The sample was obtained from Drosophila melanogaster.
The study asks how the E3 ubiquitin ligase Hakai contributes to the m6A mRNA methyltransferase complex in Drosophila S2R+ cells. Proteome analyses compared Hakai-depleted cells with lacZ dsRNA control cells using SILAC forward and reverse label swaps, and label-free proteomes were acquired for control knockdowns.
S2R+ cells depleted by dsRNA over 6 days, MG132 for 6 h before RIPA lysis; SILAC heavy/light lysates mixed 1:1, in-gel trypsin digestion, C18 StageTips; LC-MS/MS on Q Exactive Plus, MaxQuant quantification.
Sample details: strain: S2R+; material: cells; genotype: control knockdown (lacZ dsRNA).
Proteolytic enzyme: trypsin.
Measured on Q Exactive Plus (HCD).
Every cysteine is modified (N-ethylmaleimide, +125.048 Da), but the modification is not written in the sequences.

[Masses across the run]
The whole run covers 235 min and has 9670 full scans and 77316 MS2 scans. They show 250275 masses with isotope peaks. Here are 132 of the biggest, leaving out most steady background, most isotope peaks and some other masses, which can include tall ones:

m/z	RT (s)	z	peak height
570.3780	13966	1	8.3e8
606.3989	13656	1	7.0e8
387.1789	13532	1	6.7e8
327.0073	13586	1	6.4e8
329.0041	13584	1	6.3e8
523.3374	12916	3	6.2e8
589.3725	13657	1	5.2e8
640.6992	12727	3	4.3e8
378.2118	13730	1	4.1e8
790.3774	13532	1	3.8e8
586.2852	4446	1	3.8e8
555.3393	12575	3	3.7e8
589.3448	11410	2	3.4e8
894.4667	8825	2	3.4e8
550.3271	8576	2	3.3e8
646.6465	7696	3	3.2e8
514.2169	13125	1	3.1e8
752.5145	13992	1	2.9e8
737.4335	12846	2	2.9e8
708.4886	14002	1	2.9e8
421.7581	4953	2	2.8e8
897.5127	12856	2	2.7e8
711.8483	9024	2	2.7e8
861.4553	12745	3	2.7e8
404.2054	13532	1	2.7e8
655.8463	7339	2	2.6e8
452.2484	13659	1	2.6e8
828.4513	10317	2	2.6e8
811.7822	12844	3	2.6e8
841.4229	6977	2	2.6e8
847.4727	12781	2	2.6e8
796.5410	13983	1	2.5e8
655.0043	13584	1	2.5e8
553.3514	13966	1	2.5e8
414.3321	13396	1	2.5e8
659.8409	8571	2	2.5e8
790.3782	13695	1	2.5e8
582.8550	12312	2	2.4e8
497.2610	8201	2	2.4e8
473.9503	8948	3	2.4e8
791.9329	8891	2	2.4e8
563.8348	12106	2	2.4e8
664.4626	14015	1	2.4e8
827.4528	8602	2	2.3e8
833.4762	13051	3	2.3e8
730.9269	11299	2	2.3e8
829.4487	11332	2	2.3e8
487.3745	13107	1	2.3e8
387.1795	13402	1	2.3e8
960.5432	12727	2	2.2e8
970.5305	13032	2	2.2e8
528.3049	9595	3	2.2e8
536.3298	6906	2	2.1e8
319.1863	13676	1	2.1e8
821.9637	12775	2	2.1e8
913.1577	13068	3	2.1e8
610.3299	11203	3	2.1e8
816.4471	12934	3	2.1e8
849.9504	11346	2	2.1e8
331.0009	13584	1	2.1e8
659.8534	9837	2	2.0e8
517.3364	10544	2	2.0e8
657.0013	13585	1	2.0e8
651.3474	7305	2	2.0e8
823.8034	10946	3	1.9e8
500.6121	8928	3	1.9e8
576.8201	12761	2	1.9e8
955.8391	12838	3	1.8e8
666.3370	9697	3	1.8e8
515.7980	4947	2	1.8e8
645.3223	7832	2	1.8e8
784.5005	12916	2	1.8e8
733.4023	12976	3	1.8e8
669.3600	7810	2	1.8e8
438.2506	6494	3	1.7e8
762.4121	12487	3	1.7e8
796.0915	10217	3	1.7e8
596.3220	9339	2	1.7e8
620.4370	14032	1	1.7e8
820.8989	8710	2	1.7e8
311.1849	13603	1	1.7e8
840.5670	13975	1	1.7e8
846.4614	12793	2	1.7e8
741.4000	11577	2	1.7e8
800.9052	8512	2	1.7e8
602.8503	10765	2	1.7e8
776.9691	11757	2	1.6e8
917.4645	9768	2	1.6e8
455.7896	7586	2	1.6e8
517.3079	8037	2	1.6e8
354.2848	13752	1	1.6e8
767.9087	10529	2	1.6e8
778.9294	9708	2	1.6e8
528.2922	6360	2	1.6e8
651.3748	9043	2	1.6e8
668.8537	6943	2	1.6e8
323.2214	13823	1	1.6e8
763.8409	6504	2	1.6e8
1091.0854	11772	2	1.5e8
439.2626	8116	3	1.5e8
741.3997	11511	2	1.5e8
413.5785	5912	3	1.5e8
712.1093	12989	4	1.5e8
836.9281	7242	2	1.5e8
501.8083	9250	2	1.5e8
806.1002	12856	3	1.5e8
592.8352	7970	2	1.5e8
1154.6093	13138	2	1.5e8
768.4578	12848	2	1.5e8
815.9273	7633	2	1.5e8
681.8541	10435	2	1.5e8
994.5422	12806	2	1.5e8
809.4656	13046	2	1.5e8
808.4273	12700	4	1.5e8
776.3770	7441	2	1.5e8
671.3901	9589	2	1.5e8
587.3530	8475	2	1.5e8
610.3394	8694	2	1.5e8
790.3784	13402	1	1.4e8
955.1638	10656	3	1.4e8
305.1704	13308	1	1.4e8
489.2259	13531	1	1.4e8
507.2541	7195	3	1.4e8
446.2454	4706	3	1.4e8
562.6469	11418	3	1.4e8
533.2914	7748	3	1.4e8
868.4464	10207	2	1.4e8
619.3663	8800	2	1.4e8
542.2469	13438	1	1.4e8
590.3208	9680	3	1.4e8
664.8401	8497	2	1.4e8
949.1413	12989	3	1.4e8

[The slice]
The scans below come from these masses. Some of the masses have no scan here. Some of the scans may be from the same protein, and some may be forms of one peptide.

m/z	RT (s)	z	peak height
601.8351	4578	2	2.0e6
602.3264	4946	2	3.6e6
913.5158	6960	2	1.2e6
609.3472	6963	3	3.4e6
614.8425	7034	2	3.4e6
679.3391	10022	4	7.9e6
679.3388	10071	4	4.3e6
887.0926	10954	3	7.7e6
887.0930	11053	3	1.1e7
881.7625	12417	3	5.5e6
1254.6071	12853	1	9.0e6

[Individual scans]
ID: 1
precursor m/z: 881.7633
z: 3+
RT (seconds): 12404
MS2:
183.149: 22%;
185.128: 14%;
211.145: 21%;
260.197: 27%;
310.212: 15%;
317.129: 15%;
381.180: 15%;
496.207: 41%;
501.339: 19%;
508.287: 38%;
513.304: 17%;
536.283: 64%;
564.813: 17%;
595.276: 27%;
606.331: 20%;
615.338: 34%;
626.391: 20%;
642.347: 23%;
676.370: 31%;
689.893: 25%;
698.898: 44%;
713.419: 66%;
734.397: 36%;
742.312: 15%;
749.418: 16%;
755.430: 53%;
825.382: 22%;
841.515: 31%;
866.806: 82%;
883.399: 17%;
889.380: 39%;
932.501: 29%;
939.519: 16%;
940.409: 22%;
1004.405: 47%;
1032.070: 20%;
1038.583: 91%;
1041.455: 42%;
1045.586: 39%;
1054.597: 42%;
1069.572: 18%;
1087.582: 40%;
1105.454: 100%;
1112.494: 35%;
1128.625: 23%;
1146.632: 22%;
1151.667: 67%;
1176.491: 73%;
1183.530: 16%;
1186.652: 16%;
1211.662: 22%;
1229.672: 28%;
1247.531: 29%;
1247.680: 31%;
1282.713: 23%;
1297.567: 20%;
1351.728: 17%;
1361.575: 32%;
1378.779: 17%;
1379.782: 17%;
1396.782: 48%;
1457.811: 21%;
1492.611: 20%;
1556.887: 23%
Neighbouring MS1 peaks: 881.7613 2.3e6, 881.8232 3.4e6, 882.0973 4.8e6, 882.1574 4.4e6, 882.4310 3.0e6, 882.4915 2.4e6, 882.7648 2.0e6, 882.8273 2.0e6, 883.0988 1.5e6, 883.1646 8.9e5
Peak labels:
  381.180 y3
  496.207 y4
  595.276 y5
  742.312 y6
  889.380 y7
  1004.405 y8
  1105.454 y9
  1176.491 y10
  1247.531 y11
  1361.575 y12
  1492.611 y13
  513.304 b5
  626.391 b6
  755.430 b7
  939.519 b9
  1038.583 b10
  1151.667 b11
  1282.713 b12
  734.397 b14 2+
  825.382 y7-CH4SO
  940.409 y8-CH4SO
  1041.455 y9-CH4SO
  1112.494 y10-CH4SO
  1183.530 y11-CH4SO
  1297.567 y12-CH4SO
  317.129 internal MNA
Peptide call: IKVDGLEPSVIMNAATDFM(+15.99)VDM(+15.99)SK, 0.99
Protein: Filamin-A (cher, Q9VEN1)

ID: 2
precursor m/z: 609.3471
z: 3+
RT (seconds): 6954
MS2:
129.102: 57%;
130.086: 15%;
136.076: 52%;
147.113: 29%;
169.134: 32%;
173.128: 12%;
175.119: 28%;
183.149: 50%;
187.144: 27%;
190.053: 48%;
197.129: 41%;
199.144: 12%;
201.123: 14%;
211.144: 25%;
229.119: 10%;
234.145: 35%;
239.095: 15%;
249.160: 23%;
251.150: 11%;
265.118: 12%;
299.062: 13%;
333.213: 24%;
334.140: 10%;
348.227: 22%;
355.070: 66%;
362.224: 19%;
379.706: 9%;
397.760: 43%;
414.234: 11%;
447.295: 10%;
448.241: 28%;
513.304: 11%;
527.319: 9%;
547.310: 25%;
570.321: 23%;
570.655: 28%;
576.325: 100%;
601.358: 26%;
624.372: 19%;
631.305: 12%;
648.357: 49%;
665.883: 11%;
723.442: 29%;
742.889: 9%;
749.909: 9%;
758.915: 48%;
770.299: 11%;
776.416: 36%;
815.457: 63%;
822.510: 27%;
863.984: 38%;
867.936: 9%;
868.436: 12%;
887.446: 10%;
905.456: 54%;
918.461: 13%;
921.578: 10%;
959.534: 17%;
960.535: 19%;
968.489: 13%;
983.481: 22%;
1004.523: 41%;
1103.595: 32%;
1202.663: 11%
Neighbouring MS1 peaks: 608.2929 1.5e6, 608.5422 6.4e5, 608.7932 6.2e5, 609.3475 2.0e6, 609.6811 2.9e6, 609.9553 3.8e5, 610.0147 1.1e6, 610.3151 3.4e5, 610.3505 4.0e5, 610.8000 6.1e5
Peak labels:
  147.113 y1
  234.145 y2
  333.213 y3
  448.241 y4
  547.310 y5
  648.357 y6
  776.416 y7
  905.456 y8
  1004.523 y9
  1103.595 y10
  1202.663 y11
  665.883 y12 2+
  758.915 y14 2+
  815.457 y15 2+
  863.984 y16 2+
  576.325 y16 3+
  197.129 b2
  624.372 b6
  723.442 b7
  362.224 b7 2+
  822.510 b8
  921.578 b9
  129.102 y1-H2O
  130.086 y1-NH3
  379.706 y7-H2O 2+
  887.446 y8-H2O
  749.909 y14-H2O 2+
  169.134 a2
  173.128 internal TV-CO
  183.149 internal PL-CO
  199.144 internal VV
  201.123 internal TV
  211.144 internal PL
  229.119 internal VE
  414.234 internal GEKV
Peptide call: VPLGEKVVVEQTVDVSK, 0.99
Protein: Filamin-A (cher, Q9VEN1)

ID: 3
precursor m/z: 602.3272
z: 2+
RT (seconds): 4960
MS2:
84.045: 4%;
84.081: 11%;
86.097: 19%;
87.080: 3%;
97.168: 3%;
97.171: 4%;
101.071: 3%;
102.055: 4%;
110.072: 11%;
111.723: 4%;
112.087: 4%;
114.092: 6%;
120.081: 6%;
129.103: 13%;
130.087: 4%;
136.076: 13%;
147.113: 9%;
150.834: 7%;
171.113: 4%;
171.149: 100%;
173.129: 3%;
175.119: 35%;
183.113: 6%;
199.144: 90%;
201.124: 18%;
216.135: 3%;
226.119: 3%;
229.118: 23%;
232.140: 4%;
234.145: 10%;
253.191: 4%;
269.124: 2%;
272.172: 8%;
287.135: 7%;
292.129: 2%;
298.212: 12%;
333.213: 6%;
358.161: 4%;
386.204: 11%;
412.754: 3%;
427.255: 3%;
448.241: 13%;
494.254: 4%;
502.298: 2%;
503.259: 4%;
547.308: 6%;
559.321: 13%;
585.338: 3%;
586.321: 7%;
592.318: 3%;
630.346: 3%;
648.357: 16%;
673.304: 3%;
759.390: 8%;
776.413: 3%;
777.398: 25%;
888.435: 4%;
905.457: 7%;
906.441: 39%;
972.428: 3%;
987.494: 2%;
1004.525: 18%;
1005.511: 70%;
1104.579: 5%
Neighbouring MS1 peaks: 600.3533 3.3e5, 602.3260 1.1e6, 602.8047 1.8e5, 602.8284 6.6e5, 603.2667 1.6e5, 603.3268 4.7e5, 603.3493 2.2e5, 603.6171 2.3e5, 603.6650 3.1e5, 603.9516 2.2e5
Relative to scan 2, the neutral mass is about 622.38 Da lighter. The peaks in common include scan 2's y1, y2, y3, y4, y5 and y6.
Peak labels:
  147.113 y1
  234.145 y2
  333.213 y3
  448.241 y4
  547.308 y5
  648.357 y6
  777.398 y7
  906.441 y8
  1005.511 y9
  503.259 y9 2+
  1104.579 y10
  199.144 b2
  298.212 b3
  427.255 b4
  129.103 y1-H2O
  130.087 y1-NH3
  216.135 y2-H2O
  630.346 y6-H2O
  759.390 y7-H2O
  888.435 y8-H2O
  987.494 y9-H2O
  494.254 y9-H2O 2+
  171.149 a2
  173.129 internal TV-CO
  183.113 internal TV-H2O
  201.124 internal TV
  229.118 internal VE
  358.161 internal VEQ(+0.98)
  84.045 immonium E-H2O
  84.081 immonium K-NH3
  102.055 immonium E
Peptide call: VVVEQ(+0.98)TVDVSK, 0.99
Protein: Filamin-A (cher, Q9VEN1)

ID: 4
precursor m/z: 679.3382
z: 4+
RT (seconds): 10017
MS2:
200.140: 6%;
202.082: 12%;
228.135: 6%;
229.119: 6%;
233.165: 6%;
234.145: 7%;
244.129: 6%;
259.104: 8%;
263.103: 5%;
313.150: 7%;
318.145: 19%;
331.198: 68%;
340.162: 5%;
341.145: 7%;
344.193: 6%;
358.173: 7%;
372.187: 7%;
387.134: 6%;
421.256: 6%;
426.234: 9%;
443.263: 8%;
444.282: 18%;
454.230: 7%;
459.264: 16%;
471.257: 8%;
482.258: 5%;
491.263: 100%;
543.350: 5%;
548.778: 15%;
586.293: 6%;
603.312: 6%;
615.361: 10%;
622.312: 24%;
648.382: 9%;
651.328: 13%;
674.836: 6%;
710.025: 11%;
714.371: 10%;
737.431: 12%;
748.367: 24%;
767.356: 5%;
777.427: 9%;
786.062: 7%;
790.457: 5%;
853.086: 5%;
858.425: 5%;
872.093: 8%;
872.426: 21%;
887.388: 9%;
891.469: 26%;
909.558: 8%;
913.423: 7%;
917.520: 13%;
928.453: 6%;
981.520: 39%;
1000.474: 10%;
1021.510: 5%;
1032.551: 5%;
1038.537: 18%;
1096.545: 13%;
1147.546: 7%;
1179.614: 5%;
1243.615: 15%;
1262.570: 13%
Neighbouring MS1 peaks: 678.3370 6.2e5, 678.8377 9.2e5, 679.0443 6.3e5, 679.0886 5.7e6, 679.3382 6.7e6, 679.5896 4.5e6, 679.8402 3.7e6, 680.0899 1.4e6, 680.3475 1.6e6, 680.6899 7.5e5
Peak labels:
  234.145 y2
  331.198 y3
  444.282 y4
  543.350 y5
  737.431 y7
  981.520 y9
  491.263 y9 2+
  1096.545 y10
  548.778 y10 2+
  1243.615 y11
  622.312 y11 2+
  714.371 y13 2+
  928.453 y16 2+
  710.025 y19 3+
  748.367 y20 3+
  786.062 y21 3+
  853.086 y23 3+
  872.093 y24 3+
  244.129 b3
  358.173 b4
  471.257 b5
  858.425 b9
  917.520 y9-CH4SO
  459.264 y9-CH4SO 2+
  482.258 y9-H2O 2+
  1032.551 y10-CH4SO
  1179.614 y11-CH4SO
  340.162 b4-H2O
  341.145 b4-NH3
  454.230 b5-NH3
  443.263 a5
  674.836 precursor-NH3 4+
  200.140 internal NI-CO
  202.082 internal SN
  228.135 internal NI
  229.119 internal ID
  259.104 internal GSN
  263.103 internal FD
  372.187 internal GSNI
  387.134 internal SCA
  651.328 internal PM(+15.99)GHVL
  872.426 y24 3+ isotope
Peptide call: VGSNIDSGKLSCAIFDPM(+15.99)GHVLPSK selected as M+1, 0.98
Protein: Filamin-A (cher, Q9VEN1)

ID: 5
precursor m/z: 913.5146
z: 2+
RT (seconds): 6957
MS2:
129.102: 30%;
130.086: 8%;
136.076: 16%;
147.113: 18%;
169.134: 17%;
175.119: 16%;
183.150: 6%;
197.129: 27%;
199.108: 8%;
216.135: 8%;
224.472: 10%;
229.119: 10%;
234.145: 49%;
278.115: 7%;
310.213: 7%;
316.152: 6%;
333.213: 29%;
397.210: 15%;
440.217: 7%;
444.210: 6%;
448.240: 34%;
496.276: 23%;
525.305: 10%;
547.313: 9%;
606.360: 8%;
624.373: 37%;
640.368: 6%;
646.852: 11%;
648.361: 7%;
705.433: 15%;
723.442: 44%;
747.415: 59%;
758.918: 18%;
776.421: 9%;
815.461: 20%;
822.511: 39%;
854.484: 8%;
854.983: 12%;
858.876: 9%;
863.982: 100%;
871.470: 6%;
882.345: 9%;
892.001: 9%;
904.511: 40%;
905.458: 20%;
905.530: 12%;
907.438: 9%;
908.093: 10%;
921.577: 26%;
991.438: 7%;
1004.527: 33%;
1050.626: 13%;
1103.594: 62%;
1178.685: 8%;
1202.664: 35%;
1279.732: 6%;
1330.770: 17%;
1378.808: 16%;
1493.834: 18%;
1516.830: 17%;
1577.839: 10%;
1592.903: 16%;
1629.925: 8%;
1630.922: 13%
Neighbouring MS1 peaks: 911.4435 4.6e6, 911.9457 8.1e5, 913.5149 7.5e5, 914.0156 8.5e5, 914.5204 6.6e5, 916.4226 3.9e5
Same neutral mass as scan 2, at another charge and at about the same time. The peaks in common include scan 2's y7, y8, y9, y10, y11, y14 2+, y15 2+ and y16 2+.
Peak labels:
  147.113 y1
  234.145 y2
  333.213 y3
  448.240 y4
  547.313 y5
  648.361 y6
  776.421 y7
  905.458 y8
  1004.527 y9
  1103.594 y10
  1202.664 y11
  1330.770 y12
  1516.830 y14
  758.918 y14 2+
  1629.925 y15
  815.461 y15 2+
  863.982 y16 2+
  197.129 b2
  310.213 b3
  496.276 b5
  624.373 b6
  723.442 b7
  822.511 b8
  921.577 b9
  1050.626 b10
  1178.685 b11
  1279.732 b12
  640.368 b12 2+
  1378.808 b13
  1493.834 b14
  747.415 b14 2+
  1592.903 b15
  129.102 y1-H2O
  130.086 y1-NH3
  216.135 y2-H2O
  854.983 y16-H2O 2+
  606.360 b6-H2O
  705.433 b7-H2O
  169.134 a2
  904.511 precursor-H2O 2+
  229.119 internal VE
  316.152 internal TVD
  397.210 internal PLGE
  444.210 internal QTVD
  525.305 internal PLGEK
  1630.922 y15 isotope
Peptide call: VPLGEKVVVEQTVDVSK, 0.99
Protein: Filamin-A (cher, Q9VEN1)

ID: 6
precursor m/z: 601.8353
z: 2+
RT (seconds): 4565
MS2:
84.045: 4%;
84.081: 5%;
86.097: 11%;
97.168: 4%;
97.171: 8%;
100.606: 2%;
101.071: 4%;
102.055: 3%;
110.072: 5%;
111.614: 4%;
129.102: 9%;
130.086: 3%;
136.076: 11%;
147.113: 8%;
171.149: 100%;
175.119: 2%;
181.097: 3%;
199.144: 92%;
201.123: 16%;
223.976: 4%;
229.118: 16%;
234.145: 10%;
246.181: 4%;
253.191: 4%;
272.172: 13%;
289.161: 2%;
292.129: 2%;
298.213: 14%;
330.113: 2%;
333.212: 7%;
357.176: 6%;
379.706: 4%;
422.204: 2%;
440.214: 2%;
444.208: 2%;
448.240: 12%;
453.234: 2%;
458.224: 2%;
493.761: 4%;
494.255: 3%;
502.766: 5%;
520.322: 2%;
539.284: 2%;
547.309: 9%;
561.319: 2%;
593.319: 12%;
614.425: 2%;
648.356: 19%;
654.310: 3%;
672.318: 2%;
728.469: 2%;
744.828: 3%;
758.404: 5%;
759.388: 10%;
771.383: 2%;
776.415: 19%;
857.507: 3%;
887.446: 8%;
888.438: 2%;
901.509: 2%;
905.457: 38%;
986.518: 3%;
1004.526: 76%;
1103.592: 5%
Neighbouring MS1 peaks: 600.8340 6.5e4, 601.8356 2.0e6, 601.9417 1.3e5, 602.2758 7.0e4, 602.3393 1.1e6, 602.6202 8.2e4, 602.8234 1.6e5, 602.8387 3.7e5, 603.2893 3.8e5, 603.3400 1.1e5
Compared with scan 3, this peptide measures about 0.98 Da lighter. The peaks in common include scan 3's b2, b3, y1, y2, y3, y4, y5 and y6. Moved by the same mass, divided by the ion's charge: that scan's y7 to 776.415, y8 to 905.457, y9 to 1004.526, y9 2+ to 502.766, y10 to 1103.592.
Peak labels:
  147.113 y1
  234.145 y2
  333.212 y3
  448.240 y4
  547.309 y5
  648.356 y6
  776.415 y7
  905.457 y8
  453.234 y8 2+
  1004.526 y9
  502.766 y9 2+
  1103.592 y10
  199.144 b2
  298.213 b3
  129.102 y1-H2O
  130.086 y1-NH3
  758.404 y7-H2O
  759.388 y7-NH3
  379.706 y7-H2O 2+
  887.446 y8-H2O
  888.438 y8-NH3
  986.518 y9-H2O
  493.761 y9-H2O 2+
  494.255 y9-NH3 2+
  171.149 a2
  593.319 precursor-NH3 2+
  201.123 internal TV
  229.118 internal VE
  357.176 internal VEQ
  444.208 internal QTVD
  458.224 internal VEQT
  84.045 immonium E-H2O
  84.081 immonium K-NH3
  101.071 immonium Q
  102.055 immonium E
Peptide call: VVVEQTVDVSK, 0.99
Protein: Filamin-A (cher, Q9VEN1)

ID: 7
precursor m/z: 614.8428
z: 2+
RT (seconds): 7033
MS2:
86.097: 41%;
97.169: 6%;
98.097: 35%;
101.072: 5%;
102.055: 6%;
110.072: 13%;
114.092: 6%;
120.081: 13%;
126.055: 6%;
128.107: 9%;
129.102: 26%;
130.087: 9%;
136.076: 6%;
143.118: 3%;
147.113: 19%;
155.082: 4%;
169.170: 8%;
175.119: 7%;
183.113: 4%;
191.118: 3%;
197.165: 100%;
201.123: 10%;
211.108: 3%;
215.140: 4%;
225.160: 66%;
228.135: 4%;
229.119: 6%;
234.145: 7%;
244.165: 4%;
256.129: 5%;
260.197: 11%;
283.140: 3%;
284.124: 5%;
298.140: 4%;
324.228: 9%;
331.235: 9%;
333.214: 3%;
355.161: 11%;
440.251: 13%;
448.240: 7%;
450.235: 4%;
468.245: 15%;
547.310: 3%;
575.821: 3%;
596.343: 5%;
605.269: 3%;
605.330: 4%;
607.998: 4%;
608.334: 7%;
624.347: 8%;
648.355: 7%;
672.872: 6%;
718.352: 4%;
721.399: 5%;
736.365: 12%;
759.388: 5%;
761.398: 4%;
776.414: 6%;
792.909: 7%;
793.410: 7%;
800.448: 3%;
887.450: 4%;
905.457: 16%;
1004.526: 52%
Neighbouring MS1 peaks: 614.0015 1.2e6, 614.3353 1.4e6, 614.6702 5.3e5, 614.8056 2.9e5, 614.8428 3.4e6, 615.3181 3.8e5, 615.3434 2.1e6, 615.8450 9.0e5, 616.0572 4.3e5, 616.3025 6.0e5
Compared with scan 6, the neutral mass is about 26.02 Da heavier. Shared peaks include that scan's y2, y3, y4, y5, y6, y7, y8 and y9. Shifted by that mass: that scan's b2 to 225.160, b3 to 324.228.
Peak labels:
  147.113 y1
  234.145 y2
  333.214 y3
  448.240 y4
  547.310 y5
  648.355 y6
  776.414 y7
  905.457 y8
  1004.526 y9
  225.160 b2
  324.228 b3
  129.102 y1-H2O
  130.087 y1-NH3
  759.388 y7-NH3
  887.450 y8-H2O
  98.097 a1
  197.165 a2
  183.113 internal TV-H2O
  201.123 internal TV
  211.108 internal VE-H2O
  229.119 internal VE
  101.072 immonium Q
  102.055 immonium E
Peptide call: (+26.02)-VVVEQTVDVSK, 0.75
Protein: Filamin-A (cher, Q9VEN1), if the peptide is right

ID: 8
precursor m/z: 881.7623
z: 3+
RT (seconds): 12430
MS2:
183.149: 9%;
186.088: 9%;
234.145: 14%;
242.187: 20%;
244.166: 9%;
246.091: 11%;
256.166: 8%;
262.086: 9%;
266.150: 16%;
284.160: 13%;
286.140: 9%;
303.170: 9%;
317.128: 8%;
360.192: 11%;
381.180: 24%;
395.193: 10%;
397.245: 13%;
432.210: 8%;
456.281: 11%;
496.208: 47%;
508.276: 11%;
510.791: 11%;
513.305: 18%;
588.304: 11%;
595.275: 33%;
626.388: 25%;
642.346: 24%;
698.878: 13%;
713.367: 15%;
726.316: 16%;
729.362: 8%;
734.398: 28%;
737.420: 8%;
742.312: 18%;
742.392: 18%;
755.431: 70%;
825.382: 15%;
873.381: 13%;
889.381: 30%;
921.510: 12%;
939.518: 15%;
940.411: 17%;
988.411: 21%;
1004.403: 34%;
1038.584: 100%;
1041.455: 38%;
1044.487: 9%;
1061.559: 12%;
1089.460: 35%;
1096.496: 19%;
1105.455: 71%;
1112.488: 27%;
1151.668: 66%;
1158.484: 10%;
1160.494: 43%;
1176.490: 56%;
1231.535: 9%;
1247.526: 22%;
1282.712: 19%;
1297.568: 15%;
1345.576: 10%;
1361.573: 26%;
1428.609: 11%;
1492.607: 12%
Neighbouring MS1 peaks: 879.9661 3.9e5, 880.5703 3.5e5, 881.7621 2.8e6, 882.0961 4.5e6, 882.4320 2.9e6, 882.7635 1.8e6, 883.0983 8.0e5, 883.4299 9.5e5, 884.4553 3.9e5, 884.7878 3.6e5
Same precursor as scan 1 and at about the same time. The peaks in common include scan 1's y6, y7, y8, y9, y10, y11, y12 and y13.
Peak labels:
  234.145 y2
  381.180 y3
  496.208 y4
  595.275 y5
  742.312 y6
  889.381 y7
  1004.403 y8
  1105.455 y9
  1176.490 y10
  1247.526 y11
  1361.573 y12
  1492.607 y13
  242.187 b2
  456.281 b4
  513.305 b5
  626.388 b6
  755.431 b7
  939.518 b9
  1038.584 b10
  1151.668 b11
  1282.712 b12
  698.878 b13 2+
  734.398 b14 2+
  432.210 y4-CH4SO
  825.382 y7-CH4SO
  940.411 y8-CH4SO
  1041.455 y9-CH4SO
  1112.488 y10-CH4SO
  1158.484 y10-H2O
  1297.568 y12-CH4SO
  1428.609 y13-CH4SO
  737.420 b7-H2O
  921.510 b9-H2O
  510.791 b10-H2O 2+
  186.088 internal NA
  246.091 internal MN
  266.150 internal PSV-H2O
  284.160 internal PSV
  286.140 internal DGL
  317.128 internal MNA
  397.245 internal PSVI
Peptide call: IKVDGLEPSVIMNAATDFM(+15.99)VDM(+15.99)SK, 0.99
Protein: Filamin-A (cher, Q9VEN1)

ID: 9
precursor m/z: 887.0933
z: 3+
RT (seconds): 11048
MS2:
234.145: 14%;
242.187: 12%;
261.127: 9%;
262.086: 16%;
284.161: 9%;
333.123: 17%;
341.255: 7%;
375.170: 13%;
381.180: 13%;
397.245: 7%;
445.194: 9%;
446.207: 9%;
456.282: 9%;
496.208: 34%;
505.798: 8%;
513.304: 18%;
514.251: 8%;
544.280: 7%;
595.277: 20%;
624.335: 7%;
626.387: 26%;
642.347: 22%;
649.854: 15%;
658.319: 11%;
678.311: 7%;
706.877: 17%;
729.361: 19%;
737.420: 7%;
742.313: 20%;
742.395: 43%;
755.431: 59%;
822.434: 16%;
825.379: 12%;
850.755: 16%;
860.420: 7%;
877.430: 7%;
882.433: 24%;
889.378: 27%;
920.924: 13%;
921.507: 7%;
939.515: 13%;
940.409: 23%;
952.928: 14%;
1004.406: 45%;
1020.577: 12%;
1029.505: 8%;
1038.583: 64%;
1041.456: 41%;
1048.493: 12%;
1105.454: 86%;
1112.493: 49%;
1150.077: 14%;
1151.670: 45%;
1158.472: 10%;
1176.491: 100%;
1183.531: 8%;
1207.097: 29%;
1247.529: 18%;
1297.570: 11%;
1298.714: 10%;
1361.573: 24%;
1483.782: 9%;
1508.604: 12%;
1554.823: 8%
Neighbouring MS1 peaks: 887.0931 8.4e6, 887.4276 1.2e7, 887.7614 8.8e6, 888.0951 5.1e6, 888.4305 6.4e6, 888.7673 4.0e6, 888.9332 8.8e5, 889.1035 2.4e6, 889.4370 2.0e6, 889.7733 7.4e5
Relative to scan 1, this peptide measures about 15.99 Da heavier. Shared peaks include scan 1's b11, y6, y7, y8, y9, y10, y11 and y12. Moved by the same mass, divided by the ion's charge: that scan's b12 to 1298.714, b14 2+ to 742.395, y13 to 1508.604.
Peak labels:
  234.145 y2
  742.313 y6
  889.378 y7
  445.194 y7 2+
  1004.406 y8
  1105.454 y9
  1176.491 y10
  1247.529 y11
  1361.573 y12
  1508.604 y13
  952.928 y17 2+
  242.187 b2
  341.255 b3
  456.282 b4
  513.304 b5
  626.387 b6
  755.431 b7
  939.515 b9
  1038.583 b10
  1151.670 b11
  1298.714 b12
  649.854 b12 2+
  706.877 b13 2+
  1483.782 b14
  742.395 b14 2+
  1554.823 b15
  1158.472 y10-H2O
  920.924 y17-CH4SO 2+
  737.420 b7-H2O
  921.507 b9-H2O
  1020.577 b10-H2O
  877.430 b17-NH3 2+
  261.127 internal IM(+15.99)
  262.086 internal M(+15.99)N
  284.161 internal PSV
  333.123 internal M(+15.99)NA
  375.170 internal IM(+15.99)N
  397.245 internal PSVI
  446.207 internal IM(+15.99)NA
  544.280 internal PSVIM(+15.99)
  658.319 internal PSVIM(+15.99)N
Peptide call: IKVDGLEPSVIM(+15.99)NAATDFM(+31.99)VDMSK, 0.50; or IKVDGLEPSVIM(+15.99)NAATDFMVDM(+31.99)SK, 0.35
Protein: Filamin-A (cher, Q9VEN1)

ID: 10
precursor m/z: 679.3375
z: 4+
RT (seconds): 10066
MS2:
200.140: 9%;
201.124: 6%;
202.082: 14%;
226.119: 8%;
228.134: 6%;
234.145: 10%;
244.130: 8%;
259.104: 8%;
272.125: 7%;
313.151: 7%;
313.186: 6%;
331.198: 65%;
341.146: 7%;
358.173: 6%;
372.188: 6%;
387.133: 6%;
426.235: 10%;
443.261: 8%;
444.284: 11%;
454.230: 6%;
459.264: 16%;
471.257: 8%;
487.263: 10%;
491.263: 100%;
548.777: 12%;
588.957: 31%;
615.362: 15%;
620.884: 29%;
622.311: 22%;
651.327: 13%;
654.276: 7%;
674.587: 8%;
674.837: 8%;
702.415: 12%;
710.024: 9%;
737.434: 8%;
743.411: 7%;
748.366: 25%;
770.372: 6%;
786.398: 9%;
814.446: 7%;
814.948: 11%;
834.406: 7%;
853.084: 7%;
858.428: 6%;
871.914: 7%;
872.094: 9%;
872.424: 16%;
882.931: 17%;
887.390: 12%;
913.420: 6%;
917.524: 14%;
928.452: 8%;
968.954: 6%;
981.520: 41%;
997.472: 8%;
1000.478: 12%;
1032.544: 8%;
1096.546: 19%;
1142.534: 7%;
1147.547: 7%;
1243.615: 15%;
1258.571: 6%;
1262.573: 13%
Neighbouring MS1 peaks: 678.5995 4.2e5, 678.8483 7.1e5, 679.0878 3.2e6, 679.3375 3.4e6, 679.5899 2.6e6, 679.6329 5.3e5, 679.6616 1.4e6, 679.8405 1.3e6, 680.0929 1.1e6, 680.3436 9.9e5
Peak labels:
  234.145 y2
  331.198 y3
  444.284 y4
  737.434 y7
  981.520 y9
  491.263 y9 2+
  1096.546 y10
  548.777 y10 2+
  1243.615 y11
  622.311 y11 2+
  871.914 y15 2+
  928.452 y16 2+
  710.024 y19 3+
  748.366 y20 3+
  853.084 y23 3+
  872.094 y24 3+
  244.130 b3
  358.173 b4
  471.257 b5
  858.428 b9
  313.186 y3-H2O
  917.524 y9-CH4SO
  459.264 y9-CH4SO 2+
  1032.544 y10-CH4SO
  226.119 b3-H2O
  341.146 b4-NH3
  454.230 b5-NH3
  443.261 a5
  674.587 precursor-H2O 4+
  674.837 precursor-NH3 4+
  200.140 internal NI-CO
  201.124 internal LS
  202.082 internal SN
  228.134 internal NI
  259.104 internal GSN
  372.188 internal GSNI
  387.133 internal SCA
  651.327 internal PM(+15.99)GHVL
  872.424 y24 3+ isotope
Peptide call: VGSNIDSGKLSCAIFDPM(+15.99)GHVLPSK selected as M+1, 0.98
Protein: Filamin-A (cher, Q9VEN1)

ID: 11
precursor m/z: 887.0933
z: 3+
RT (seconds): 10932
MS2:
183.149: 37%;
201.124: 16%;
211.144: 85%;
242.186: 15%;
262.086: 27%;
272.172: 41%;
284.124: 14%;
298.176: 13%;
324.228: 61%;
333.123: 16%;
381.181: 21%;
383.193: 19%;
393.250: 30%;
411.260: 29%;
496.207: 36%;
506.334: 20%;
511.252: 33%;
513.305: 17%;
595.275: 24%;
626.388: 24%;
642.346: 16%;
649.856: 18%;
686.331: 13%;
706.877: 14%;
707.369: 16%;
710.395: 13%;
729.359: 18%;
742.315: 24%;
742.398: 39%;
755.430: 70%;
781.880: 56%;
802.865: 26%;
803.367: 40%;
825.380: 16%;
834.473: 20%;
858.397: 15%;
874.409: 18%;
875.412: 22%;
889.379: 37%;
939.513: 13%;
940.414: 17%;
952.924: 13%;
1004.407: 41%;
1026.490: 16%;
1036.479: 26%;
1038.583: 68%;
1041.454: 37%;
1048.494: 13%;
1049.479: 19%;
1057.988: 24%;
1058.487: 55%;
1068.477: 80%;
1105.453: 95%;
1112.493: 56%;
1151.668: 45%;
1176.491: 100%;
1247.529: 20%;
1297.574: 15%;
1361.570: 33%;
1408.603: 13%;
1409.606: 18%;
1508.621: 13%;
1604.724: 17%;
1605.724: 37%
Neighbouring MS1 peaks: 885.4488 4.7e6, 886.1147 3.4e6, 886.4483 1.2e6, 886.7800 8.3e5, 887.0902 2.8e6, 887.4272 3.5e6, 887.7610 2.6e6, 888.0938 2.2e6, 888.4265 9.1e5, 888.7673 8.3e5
Relative to scan 1, the neutral mass is about 15.99 Da heavier. Recurring here: scan 1's b11, y6, y7, y8, y9, y10, y11 and y12. Moved by the same mass, divided by the ion's charge: scan 1's b14 2+ to 742.398, y13 to 1508.621.
Peak labels:
  742.315 y6
  889.379 y7
  1004.407 y8
  1105.453 y9
  1176.491 y10
  1247.529 y11
  1361.570 y12
  1508.621 y13
  952.924 y17 2+
  242.186 b2
  513.305 b5
  626.388 b6
  755.430 b7
  939.513 b9
  1038.583 b10
  1151.668 b11
  649.856 b12 2+
  706.877 b13 2+
  742.398 b14 2+
  324.228 b3-NH3
  834.473 b8-H2O
  333.123 internal M(+15.99)NA
Peptide call: IKVDGLEPSVIM(+15.99)NAATDFMVDM(+31.99)SK, 0.65; or IKVDGLEPSVIM(+15.99)NAATDFM(+31.99)VDMSK, 0.20
Protein: Filamin-A (cher, Q9VEN1)

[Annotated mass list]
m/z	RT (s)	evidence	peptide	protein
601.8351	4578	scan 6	VVVEQTVDVSK	cher
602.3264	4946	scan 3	VVVEQ(+0.98)TVDVSK	cher
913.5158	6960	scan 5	VPLGEKVVVEQTVDVSK	cher
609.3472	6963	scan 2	VPLGEKVVVEQTVDVSK	cher
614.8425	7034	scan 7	(+26.02)-VVVEQTVDVSK (uncertain)	cher, if the peptide is right
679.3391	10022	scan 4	VGSNIDSGKLSCAIFDPM(+15.99)GHVLPSK selected as M+1	cher
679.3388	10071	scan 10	VGSNIDSGKLSCAIFDPM(+15.99)GHVLPSK selected as M+1	cher
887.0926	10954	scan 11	IKVDGLEPSVIM(+15.99)NAATDFMVDM(+31.99)SK (site uncertain)	cher
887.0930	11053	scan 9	IKVDGLEPSVIM(+15.99)NAATDFM(+31.99)VDMSK (site uncertain)	cher
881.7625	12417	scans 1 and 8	IKVDGLEPSVIMNAATDFM(+15.99)VDM(+15.99)SK	cher
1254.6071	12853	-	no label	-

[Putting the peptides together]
- Scans 1, 2, 3, 4, 5, 6, 8, 9, 10 and 11: 4 peptides of Filamin-A (cher, Q9VEN1). These scans cover residues 822-887 of its 2210 residues. Scan 7 may belong here too.